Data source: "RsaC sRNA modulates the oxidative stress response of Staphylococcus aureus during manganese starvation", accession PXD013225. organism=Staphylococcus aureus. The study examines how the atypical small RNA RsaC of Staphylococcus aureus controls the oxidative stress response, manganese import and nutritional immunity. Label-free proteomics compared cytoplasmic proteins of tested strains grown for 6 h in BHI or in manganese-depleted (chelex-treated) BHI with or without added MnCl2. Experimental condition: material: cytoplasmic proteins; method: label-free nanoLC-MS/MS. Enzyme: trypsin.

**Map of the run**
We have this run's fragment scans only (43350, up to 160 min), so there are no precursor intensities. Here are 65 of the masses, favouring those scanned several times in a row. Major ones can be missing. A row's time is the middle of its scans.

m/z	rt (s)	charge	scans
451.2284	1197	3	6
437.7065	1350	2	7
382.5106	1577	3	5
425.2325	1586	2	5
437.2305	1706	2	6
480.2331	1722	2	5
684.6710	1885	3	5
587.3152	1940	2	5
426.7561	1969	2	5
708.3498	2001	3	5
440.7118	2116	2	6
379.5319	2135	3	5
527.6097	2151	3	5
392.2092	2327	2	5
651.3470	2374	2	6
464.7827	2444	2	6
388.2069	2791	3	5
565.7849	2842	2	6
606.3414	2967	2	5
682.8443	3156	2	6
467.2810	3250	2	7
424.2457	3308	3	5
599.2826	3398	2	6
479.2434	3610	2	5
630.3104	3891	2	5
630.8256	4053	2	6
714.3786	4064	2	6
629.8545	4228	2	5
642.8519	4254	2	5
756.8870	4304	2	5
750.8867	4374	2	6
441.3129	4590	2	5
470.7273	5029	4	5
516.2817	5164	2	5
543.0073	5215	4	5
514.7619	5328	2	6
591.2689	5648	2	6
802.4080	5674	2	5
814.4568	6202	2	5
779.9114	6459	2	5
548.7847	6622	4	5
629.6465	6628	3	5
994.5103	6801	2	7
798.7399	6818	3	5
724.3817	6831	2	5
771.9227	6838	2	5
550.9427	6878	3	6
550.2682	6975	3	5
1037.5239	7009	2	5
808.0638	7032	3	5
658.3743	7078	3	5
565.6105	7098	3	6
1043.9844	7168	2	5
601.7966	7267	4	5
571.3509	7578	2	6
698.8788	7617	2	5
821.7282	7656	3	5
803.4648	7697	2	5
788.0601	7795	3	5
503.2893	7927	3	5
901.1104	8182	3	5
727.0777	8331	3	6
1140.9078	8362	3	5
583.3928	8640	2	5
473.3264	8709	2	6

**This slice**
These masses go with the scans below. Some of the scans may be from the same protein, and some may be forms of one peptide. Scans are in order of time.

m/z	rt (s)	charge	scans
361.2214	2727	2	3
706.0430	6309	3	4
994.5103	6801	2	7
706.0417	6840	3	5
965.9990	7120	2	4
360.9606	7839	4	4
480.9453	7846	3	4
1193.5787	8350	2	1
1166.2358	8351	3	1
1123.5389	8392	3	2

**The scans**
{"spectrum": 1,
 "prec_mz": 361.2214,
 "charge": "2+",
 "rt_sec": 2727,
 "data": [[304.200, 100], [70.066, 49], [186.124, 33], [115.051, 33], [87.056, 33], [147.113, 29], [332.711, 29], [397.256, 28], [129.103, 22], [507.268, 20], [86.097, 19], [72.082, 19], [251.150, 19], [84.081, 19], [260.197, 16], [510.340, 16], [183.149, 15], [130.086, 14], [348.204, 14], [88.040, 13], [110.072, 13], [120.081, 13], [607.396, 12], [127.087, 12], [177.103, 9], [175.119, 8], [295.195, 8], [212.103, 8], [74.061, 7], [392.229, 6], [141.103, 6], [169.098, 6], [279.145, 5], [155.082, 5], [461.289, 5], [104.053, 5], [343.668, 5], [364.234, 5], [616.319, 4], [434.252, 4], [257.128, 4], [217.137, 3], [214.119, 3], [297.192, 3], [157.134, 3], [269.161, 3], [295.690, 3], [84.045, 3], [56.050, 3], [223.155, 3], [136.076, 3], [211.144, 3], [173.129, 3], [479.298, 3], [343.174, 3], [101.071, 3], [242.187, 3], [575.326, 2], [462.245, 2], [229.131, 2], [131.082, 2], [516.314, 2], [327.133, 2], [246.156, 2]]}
Assignments:
147.113,y1 +K
260.197,y2 +L
397.256,y3 +H
510.340,y4 +I
607.396,y5 +P
304.200,y5 2+
332.711,y6 2+ +G
115.051,b2 +GG
212.103,b3 +P
462.245,b5 +IH
575.326,b6 +L
129.103,y1-H2O
130.086,y1-NH3
242.187,y2-H2O
295.690,y5-NH3 2+
87.056,a2
434.252,a5
127.087,int(GP-CO)
155.082,int(GP)
183.149,int(PI-CO)
211.144,int(PI)
223.155,int(IH-CO)
251.150,int(IH)
348.204,int(PIH)
364.234,int(IHL)
461.289,int(PIHL)
70.066,imm. P
84.081,imm. K-NH3
86.097,imm. L/I
110.072,imm. H
Top candidate: GGPIHLK - 99%

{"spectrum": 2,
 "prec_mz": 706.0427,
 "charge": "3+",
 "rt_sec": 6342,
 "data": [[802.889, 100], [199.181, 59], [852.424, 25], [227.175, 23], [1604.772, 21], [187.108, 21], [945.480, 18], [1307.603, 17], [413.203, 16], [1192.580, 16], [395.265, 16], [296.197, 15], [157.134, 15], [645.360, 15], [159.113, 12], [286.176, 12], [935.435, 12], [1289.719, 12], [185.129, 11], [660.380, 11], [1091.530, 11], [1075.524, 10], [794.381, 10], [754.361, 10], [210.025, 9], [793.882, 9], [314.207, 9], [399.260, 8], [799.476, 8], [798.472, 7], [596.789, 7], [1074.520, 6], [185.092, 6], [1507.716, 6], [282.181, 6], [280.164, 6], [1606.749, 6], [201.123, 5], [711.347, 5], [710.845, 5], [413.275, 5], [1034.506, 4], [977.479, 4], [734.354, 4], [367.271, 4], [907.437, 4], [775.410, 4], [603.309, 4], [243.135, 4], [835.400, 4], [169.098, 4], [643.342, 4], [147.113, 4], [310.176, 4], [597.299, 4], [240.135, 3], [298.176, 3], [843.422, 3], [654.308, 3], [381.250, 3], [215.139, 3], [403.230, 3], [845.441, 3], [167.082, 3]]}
Assignments:
147.113,y1 +K
660.380,y5
775.410,y6 +D
935.435,y7 +C[+57.0215]
1034.506,y8 +V
1091.530,y9 +G
1192.580,y10 +T
596.789,y10 2+
1307.603,y11 +D
654.308,y11 2+
710.845,y12 2+ +I
1507.716,y13 +S
754.361,y13 2+
1604.772,y14 +P
802.889,y14 2+
852.424,y15 2+ +V
945.480,y17 2+ +SV
227.175,b2 +LI
314.207,b3 +S
413.275,b4 +V
793.882,y14-H2O 2+
794.381,y14-NH3 2+
843.422,y15-H2O 2+
296.197,b3-H2O
395.265,b4-H2O
199.181,a2
159.113,int(SV-CO)
167.082,int(PS-H2O)
169.098,int(SV-H2O)
185.092,int(PS)
187.108,int(SV)
201.123,int(IS)
280.164,int(PSI-H2O)
286.176,int(SVV)
298.176,int(PSI)
399.260,int(ISVV)
413.203,int(PSID)
711.347,y12 2+ iso1
Top candidate: LISVVPSIDTGVC[+57.0215]DQQTRK - 99%

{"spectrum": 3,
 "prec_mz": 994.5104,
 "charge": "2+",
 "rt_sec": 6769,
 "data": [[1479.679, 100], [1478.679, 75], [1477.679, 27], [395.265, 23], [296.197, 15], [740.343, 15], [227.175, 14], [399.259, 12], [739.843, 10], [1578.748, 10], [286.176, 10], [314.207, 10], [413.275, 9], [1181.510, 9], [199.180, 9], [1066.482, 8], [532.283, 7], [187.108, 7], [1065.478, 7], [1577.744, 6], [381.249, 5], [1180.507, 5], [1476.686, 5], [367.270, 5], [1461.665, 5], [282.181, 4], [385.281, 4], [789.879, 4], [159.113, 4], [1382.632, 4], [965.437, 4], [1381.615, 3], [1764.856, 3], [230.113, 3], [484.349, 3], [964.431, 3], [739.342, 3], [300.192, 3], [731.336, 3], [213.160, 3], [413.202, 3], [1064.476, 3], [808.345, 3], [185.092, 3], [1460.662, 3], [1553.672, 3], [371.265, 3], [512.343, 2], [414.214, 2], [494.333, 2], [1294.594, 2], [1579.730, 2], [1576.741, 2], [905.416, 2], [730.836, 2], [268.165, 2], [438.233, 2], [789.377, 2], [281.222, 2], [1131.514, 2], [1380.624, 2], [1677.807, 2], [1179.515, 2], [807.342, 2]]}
Against scan 2, this peptide measures about 128.10 Da lighter. Shared peaks include scan 2's b2, b3 and b4. Moved by the same mass: that scan's y5 to 532.283 (y4 here), y7 to 807.342 (y6 here), y10 to 1064.476 (y9 here), y11 to 1179.515 (y10 here).
Assignments:
532.283,y4
807.342,y6 +C[+57.0215]D
1064.476,y9 +TGV
1179.515,y10 +D
227.175,b2 +LI
314.207,b3 +S
413.275,b4 +V
512.343,b5 +V
296.197,b3-H2O
395.265,b4-H2O
494.333,b5-H2O
199.180,a2
385.281,a4
484.349,a5
268.165,int(SVV-H2O)
282.181,int(ISV-H2O)
286.176,int(SVV)
300.192,int(ISV)
399.259,int(ISVV)
413.202,int(PSID)
Top candidate: LISVVPSIDTGVC[+57.0215]DQQTR - 90%

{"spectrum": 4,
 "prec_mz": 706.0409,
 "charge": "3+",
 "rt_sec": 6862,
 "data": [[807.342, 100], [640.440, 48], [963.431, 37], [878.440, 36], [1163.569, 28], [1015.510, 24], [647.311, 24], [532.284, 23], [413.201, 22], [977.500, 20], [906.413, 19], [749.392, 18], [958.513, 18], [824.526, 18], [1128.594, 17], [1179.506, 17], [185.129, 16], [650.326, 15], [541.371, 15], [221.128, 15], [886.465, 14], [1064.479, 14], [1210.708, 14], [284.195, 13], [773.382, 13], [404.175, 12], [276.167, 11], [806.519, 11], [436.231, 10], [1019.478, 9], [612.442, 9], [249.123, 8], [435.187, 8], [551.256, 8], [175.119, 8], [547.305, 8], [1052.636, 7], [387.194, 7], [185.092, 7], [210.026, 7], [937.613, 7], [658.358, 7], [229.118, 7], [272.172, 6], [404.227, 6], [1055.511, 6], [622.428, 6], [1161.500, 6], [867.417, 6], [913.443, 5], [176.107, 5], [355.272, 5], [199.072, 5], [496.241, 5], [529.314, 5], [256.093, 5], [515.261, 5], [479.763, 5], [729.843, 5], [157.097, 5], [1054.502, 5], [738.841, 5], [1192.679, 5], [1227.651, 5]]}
Against scan 3, the neutral mass is about 128.09 Da heavier. Shared peaks include scan 3's y4, y6, y9 and y10. Moved by the same mass: that scan's b2 to 355.272 (b3 here), b4 to 541.371 (b5 here), b5 to 640.440 (b6 here).
Assignments:
175.119,y1 +R
276.167,y2 +T
404.227,y3 +Q
532.284,y4 +Q
647.311,y5 +D
807.342,y6 +C[+57.0215]
404.175,y6 2+
906.413,y7 +V
963.431,y8 +G
1064.479,y9 +T
1179.506,y10 +D
738.841,y13 2+ +PSI
355.272,b3 +KLI
541.371,b5 +SV
640.440,b6 +V
824.526,b8 +PS
937.613,b9 +I
1052.636,b10 +D
1210.708,b12 +TG
515.261,y4-NH3
1161.500,y10-H2O
729.843,y13-H2O 2+
622.428,b6-H2O
806.519,b8-H2O
612.442,a6
157.097,int(GV)
185.092,int(PS)
229.118,int(ID)
413.201,int(PSID)
Top candidate: KLISVVPSIDTGVC[+57.0215]DQQTR - 99%

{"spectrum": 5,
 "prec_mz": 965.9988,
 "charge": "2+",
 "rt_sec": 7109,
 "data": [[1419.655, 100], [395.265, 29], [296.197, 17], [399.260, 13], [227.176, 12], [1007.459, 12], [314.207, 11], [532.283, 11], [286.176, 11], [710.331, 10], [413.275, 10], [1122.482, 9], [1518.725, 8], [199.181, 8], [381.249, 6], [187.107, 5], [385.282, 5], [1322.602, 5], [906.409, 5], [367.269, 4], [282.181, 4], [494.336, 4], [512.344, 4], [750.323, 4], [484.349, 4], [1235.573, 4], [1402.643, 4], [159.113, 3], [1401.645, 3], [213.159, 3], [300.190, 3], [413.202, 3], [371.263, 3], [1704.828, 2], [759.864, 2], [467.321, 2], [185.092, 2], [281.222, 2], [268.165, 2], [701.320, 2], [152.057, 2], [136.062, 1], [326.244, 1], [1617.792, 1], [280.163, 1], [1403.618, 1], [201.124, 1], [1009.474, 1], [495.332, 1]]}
Against scan 3, the neutral mass is about 57.02 Da lighter. Shared peaks include that scan's b2, b3, b4, b5 and y4. Moved by the same mass: that scan's y6 to 750.323, y9 to 1007.459, y10 to 1122.482.
Assignments:
532.283,y4
750.323,y6 +CD
906.409,y8 +GV
1007.459,y9 +T
1122.482,y10 +D
1235.573,y11 +I
1322.602,y12 +S
1419.655,y13 +P
710.331,y13 2+
1518.725,y14 +V
759.864,y14 2+
1617.792,y15 +V
1704.828,y16 +S
227.176,b2 +LI
314.207,b3 +S
413.275,b4 +V
512.344,b5 +V
1401.645,y13-H2O
701.320,y13-H2O 2+
296.197,b3-H2O
395.265,b4-H2O
494.336,b5-H2O
199.181,a2
385.282,a4
484.349,a5
159.113,int(SV-CO)
185.092,int(PS)
187.107,int(SV)
201.124,int(IS)
268.165,int(SVV-H2O)
282.181,int(ISV-H2O)
286.176,int(SVV)
300.190,int(ISV)
399.260,int(ISVV)
413.202,int(PSID)
1402.643,y13-H2O iso1
Top candidate: LISVVPSIDTGVCDQQTR - 99%

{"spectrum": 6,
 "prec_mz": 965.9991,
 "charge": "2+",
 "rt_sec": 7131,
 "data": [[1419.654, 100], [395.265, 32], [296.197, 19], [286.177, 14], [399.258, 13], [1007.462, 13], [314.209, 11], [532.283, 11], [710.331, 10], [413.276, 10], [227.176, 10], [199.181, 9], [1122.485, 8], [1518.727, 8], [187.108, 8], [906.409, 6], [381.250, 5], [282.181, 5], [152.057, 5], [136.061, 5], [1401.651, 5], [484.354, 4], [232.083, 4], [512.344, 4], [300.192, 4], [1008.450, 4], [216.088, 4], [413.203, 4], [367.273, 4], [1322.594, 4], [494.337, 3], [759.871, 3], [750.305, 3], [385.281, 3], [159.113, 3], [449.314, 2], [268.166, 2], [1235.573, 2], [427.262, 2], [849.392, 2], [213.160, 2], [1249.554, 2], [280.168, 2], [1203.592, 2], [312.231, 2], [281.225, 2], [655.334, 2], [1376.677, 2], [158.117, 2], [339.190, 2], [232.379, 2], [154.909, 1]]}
The same precursor as scan 5 and at about the same time. Recurring here: scan 5's y9, y10, y11, y12, y13, y13 2+, y14 and y14 2+.
Assignments:
532.283,y4
849.392,y7 +VCD
906.409,y8 +G
1007.462,y9 +T
1122.485,y10 +D
1235.573,y11 +I
1322.594,y12 +S
1419.654,y13 +P
710.331,y13 2+
1518.727,y14 +V
759.871,y14 2+
227.176,b2 +LI
314.209,b3 +S
413.276,b4 +V
512.344,b5 +V
1401.651,y13-H2O
296.197,b3-H2O
395.265,b4-H2O
494.337,b5-H2O
199.181,a2
385.281,a4
159.113,int(SV-CO)
187.108,int(SV)
268.166,int(SVV-H2O)
282.181,int(ISV-H2O)
286.177,int(SVV)
300.192,int(ISV)
399.258,int(ISVV)
413.203,int(PSID)
Top candidate: LISVVPSIDTGVCDQQTR - 99%

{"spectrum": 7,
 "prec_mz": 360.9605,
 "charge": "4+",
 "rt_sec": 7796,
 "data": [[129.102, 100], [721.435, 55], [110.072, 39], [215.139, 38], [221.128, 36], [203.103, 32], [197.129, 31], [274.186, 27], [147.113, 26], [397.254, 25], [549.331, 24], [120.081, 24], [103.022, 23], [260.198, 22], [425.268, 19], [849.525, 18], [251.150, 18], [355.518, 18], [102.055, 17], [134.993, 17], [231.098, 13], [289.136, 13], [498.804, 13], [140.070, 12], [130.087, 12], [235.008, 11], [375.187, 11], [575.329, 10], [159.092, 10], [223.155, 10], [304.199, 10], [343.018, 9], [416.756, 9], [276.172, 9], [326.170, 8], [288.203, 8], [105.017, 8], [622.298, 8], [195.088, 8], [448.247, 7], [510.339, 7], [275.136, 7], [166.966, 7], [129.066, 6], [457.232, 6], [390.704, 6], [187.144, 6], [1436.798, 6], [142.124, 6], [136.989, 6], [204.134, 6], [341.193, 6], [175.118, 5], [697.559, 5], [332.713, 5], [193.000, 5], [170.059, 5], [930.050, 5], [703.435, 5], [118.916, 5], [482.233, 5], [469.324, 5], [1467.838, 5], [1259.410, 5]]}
Relative to scan 1, the neutral mass is about 719.38 Da heavier. Shared peaks include scan 1's y1, y2, y3, y4, y5 2+ and y6 2+.
Assignments:
147.113,y1 +K
260.198,y2 +L
397.254,y3 +H
510.339,y4 +I
304.199,y5 2+ +P
332.713,y6 2+ +G
721.435,y7 +G
849.525,y8 +K
425.268,y8 2+
498.804,y9 2+ +F
549.331,y10 2+ +T
231.098,b2 +TE
129.102,y1-H2O
130.087,y1-NH3
416.756,y8-NH3 2+
326.170,b3-H2O
203.103,a2
102.055,imm. E
110.072,imm. H
120.081,imm. F
Top candidate: TEITFKGGPIHLK - 99%

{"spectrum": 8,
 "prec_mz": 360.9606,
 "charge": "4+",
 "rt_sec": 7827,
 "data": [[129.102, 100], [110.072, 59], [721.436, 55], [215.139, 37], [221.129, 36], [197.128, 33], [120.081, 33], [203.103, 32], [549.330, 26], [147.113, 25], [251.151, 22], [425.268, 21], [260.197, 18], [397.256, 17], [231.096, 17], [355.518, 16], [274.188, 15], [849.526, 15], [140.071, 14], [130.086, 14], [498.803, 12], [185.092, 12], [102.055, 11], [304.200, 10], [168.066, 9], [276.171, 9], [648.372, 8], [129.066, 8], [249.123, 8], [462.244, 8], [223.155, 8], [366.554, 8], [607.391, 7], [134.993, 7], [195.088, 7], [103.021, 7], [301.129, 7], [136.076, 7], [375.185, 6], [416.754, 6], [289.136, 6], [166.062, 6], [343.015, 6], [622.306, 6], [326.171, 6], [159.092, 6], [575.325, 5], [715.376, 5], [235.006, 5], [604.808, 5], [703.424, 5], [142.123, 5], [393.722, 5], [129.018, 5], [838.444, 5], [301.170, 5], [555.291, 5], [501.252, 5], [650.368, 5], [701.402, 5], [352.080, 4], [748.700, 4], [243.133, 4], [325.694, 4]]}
The same precursor as scan 7. Recurring here: scan 7's y2, y3, y5 2+, y7, y8, y8 2+, y9 2+ and y10 2+.
Assignments:
147.113,y1 +K
260.197,y2 +L
397.256,y3 +H
607.391,y5 +PI
304.200,y5 2+
721.436,y7 +GG
849.526,y8 +K
425.268,y8 2+
498.803,y9 2+ +F
549.330,y10 2+ +T
366.554,y10 3+
231.096,b2 +TE
129.102,y1-H2O
130.086,y1-NH3
416.754,y8-NH3 2+
326.171,b3-H2O
203.103,a2
197.128,int(IT-H2O)
215.139,int(IT)
221.129,int(TF-CO)
223.155,int(IH-CO)
243.133,int(EI)
249.123,int(TF)
251.151,int(IH)
276.171,int(FK)
102.055,imm. E
110.072,imm. H
120.081,imm. F
Top candidate: TEITFKGGPIHLK - 99%

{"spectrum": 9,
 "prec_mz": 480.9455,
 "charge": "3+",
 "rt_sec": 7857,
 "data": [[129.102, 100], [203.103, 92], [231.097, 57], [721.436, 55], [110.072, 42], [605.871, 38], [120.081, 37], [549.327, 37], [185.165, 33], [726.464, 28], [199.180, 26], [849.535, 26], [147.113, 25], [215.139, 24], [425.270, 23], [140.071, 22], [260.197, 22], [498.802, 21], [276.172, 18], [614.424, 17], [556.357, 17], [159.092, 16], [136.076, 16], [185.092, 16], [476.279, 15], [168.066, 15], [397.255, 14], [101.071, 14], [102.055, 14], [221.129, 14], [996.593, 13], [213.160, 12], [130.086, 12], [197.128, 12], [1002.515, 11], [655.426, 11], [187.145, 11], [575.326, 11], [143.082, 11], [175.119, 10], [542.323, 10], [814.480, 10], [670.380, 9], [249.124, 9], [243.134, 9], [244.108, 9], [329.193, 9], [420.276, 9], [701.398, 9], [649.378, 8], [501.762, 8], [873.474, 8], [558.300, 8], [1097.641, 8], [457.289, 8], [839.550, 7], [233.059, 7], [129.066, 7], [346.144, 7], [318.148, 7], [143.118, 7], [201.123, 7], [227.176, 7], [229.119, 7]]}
The same neutral mass as scan 8, in a different charge state. Shared peaks include that scan's y1, y2, y3, y7, y8, y8 2+, y9 2+ and y10 2+.
Assignments:
147.113,y1 +K
260.197,y2 +L
397.255,y3 +H
721.436,y7
849.535,y8 +K
425.270,y8 2+
996.593,y9 +F
498.802,y9 2+
1097.641,y10 +T
549.327,y10 2+
605.871,y11 2+ +I
231.097,b2 +TE
129.102,y1-H2O
130.086,y1-NH3
203.103,a2
187.145,int(IT-CO)
197.128,int(IT-H2O)
215.139,int(IT)
221.129,int(TF-CO)
243.134,int(EI)
249.124,int(TF)
276.172,int(FK)
102.055,imm. E
110.072,imm. H
120.081,imm. F
Top candidate: TEITFKGGPIHLK - 99%

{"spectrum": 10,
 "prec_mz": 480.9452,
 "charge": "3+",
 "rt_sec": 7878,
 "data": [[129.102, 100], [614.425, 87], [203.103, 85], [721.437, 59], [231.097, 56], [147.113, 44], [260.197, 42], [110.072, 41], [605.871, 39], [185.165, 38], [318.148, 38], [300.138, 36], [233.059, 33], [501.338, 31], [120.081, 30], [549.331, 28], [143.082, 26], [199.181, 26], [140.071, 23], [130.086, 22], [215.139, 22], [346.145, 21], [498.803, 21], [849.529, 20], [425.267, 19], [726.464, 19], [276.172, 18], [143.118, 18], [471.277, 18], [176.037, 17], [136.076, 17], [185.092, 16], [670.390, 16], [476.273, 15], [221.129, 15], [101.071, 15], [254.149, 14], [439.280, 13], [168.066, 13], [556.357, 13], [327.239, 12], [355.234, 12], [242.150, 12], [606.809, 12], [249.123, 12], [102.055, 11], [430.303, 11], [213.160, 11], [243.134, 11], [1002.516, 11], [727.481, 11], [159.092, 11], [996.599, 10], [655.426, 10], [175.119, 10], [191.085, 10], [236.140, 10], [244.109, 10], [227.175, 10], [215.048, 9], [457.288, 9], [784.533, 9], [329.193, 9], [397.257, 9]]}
Same neutral mass as scan 8, in a different charge state. The peaks in common include scan 8's y1, y2, y3, y7, y8, y8 2+, y9 2+ and y10 2+.
Assignments:
147.113,y1 +K
260.197,y2 +L
397.257,y3 +H
721.437,y7
849.529,y8 +K
425.267,y8 2+
996.599,y9 +F
498.803,y9 2+
549.331,y10 2+ +T
605.871,y11 2+ +I
670.390,y12 2+ +E
231.097,b2 +TE
129.102,y1-H2O
130.086,y1-NH3
203.103,a2
102.055,imm. E
110.072,imm. H
120.081,imm. F
Top candidate: TEITFKGGPIHLK - 99%

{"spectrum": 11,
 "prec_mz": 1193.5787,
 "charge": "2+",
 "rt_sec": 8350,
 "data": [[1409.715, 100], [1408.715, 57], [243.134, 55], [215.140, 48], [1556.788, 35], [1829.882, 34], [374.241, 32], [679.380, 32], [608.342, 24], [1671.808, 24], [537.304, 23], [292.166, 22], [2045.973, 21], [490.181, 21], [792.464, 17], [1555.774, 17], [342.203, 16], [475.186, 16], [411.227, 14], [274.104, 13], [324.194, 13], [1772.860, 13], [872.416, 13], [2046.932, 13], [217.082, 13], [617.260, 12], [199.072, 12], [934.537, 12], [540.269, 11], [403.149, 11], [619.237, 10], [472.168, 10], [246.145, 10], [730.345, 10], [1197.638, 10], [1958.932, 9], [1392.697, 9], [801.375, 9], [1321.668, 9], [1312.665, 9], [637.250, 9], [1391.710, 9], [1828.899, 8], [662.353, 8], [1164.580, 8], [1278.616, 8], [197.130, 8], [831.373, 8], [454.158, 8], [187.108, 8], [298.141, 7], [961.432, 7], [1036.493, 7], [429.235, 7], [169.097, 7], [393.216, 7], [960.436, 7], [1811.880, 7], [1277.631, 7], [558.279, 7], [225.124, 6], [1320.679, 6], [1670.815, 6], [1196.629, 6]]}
Assignments:
246.145,y2 +NI
374.241,y3 +K
537.304,y4 +Y
608.342,y5 +A
679.380,y6 +A
792.464,y7 +L
934.537,y9 +AA
1196.629,y11 +FD
1408.715,y13 +PD
1555.774,y14 +F
1670.815,y15 +D
243.134,b2 +EI
342.203,b3 +V
429.235,b4 +S
558.279,b5 +E
831.373,b8 +GTD
662.353,y6-NH3
225.124,b2-H2O
324.194,b3-H2O
411.227,b4-H2O
540.269,b5-H2O
960.436,b9-H2O
215.140,a2
169.097,int(VS-H2O)
187.108,int(VS)
199.072,int(SE-H2O)
217.082,int(SE)
274.104,int(SEG)
292.166,int(YK)
403.149,int(EGTD)
475.186,int(DFPD)
617.260,int(PDFDAA)
961.432,b9-H2O iso1
Top candidate: EIVSEGTDFPDFDAALAAYKNI - 99%

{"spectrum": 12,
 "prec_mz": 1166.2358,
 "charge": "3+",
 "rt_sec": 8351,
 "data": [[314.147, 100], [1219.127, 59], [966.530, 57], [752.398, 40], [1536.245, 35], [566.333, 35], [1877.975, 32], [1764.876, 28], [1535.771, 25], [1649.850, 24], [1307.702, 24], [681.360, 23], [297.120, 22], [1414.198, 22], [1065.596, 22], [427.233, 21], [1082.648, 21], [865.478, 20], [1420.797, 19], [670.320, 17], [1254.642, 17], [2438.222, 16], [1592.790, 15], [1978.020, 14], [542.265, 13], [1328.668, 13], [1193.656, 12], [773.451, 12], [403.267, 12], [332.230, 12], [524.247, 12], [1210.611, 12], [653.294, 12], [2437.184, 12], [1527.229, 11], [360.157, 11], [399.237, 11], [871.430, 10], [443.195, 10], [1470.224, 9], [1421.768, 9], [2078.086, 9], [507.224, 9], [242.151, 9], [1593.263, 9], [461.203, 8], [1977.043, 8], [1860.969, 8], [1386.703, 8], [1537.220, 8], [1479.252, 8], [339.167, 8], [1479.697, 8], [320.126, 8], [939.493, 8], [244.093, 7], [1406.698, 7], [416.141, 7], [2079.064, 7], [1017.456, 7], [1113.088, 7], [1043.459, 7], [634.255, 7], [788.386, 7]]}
Assignments:
332.230,y3 +GKK
403.267,y4 +A
566.333,y5 +Y
681.360,y6 +D
752.398,y7 +A
865.478,y8 +L
966.530,y9 +T
1065.596,y10 +V
1193.656,y11 +Q
1307.702,y12 +N
1420.797,y13 +L
1649.850,y15 +ND
1764.876,y16 +D
1877.975,y17 +L
939.493,y17 2+
1977.043,y18 +V
2078.086,y19 +T
1113.088,y20 2+ +F
1219.127,y22 2+ +PD
1254.642,y23 2+ +A
1414.198,y26 2+ +GDF
314.147,b3 +GQQ
427.233,b4 +I
670.320,b6 +NE
1860.969,y17-NH3
1210.611,y22-NH3 2+
1470.224,y27-NH3 2+
1527.229,y28-NH3 2+
297.120,b3-NH3
524.247,b5-NH3
653.294,b6-NH3
1043.459,b10-NH3
399.237,a4
242.151,int(QI)
244.093,int(NE)
320.126,int(GDF)
360.157,int(PDF)
416.141,int(NEGD)
461.203,int(PDFT)
Top candidate: GQQINEGDFAPDFTVLDNDLNQVTLADYAGKK - 99%

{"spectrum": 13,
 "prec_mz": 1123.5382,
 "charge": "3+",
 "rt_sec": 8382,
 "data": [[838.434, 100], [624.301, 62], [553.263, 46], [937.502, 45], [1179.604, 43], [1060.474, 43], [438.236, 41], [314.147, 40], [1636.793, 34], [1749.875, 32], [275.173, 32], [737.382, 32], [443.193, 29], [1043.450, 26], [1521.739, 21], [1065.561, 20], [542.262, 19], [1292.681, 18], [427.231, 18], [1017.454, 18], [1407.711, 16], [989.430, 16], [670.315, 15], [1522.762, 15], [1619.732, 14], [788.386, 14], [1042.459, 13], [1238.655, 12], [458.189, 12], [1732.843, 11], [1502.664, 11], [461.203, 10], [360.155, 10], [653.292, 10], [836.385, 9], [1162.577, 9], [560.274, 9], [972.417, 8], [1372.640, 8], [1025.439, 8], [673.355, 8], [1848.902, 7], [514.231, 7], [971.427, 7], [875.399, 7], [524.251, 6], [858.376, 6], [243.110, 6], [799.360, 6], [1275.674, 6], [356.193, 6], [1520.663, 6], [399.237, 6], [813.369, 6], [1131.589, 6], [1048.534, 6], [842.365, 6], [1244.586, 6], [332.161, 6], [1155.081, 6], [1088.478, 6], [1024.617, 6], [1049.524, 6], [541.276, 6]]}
Compared with scan 12, the neutral mass is about 128.09 Da lighter. The peaks in common include that scan's b3, b4 and b6. Shifted by that mass: that scan's y4 to 275.173 (y3 here), y5 to 438.236 (y4 here), y6 to 553.263 (y5 here), y7 to 624.301 (y6 here), y8 to 737.382 (y7 here).
Assignments:
275.173,y3 +AGK
438.236,y4 +Y
553.263,y5 +D
624.301,y6 +A
737.382,y7 +L
838.434,y8 +T
937.502,y9 +V
1065.561,y10 +Q
1179.604,y11 +N
1292.681,y12 +L
1407.711,y13 +D
1521.739,y14 +N
1636.793,y15 +D
1749.875,y16 +L
1155.081,y21 2+
314.147,b3 +GQQ
427.231,b4 +I
541.276,b5 +N
670.315,b6 +E
842.365,b8 +GD
989.430,b9 +F
1060.474,b10 +A
1520.663,b14
1619.732,b15 +V
1732.843,b16 +L
1048.534,y10-NH3
1162.577,y11-NH3
1275.674,y12-NH3
524.251,b5-NH3
653.292,b6-NH3
971.427,b9-H2O
972.417,b9-NH3
1042.459,b10-H2O
1043.450,b10-NH3
1502.664,b14-H2O
399.237,a4
243.110,int(NQ)
356.193,int(QIN)
360.155,int(PDF)
458.189,int(LDND)
461.203,int(PDFT)
560.274,int(PDFTV)
673.355,int(PDFTVL)
Top candidate: GQQINEGDFAPDFTVLDNDLNQVTLADYAGK - 99%

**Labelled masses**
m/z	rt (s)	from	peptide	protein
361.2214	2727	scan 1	GGPIHLK	tpx
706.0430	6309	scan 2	LISVVPSIDTGVC[+57.0215]DQQTRK	tpx
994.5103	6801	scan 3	LISVVPSIDTGVC[+57.0215]DQQTR	tpx
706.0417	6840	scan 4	KLISVVPSIDTGVC[+57.0215]DQQTR	tpx
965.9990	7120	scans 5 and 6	LISVVPSIDTGVCDQQTR	tpx
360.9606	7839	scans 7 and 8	TEITFKGGPIHLK	tpx
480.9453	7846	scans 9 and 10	TEITFKGGPIHLK	tpx
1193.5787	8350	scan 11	EIVSEGTDFPDFDAALAAYKNI	tpx
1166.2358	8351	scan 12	GQQINEGDFAPDFTVLDNDLNQVTLADYAGKK	tpx
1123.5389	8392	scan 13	GQQINEGDFAPDFTVLDNDLNQVTLADYAGK	tpx

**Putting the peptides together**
- Scans 1, 2, 3, 4, 5, 6, 7, 8, 9, 10, 11, 12 and 13: 8 peptides of Thiol peroxidase (tpx, P66954). These scans cover residues 2-66 and 143-164 of its 164 residues.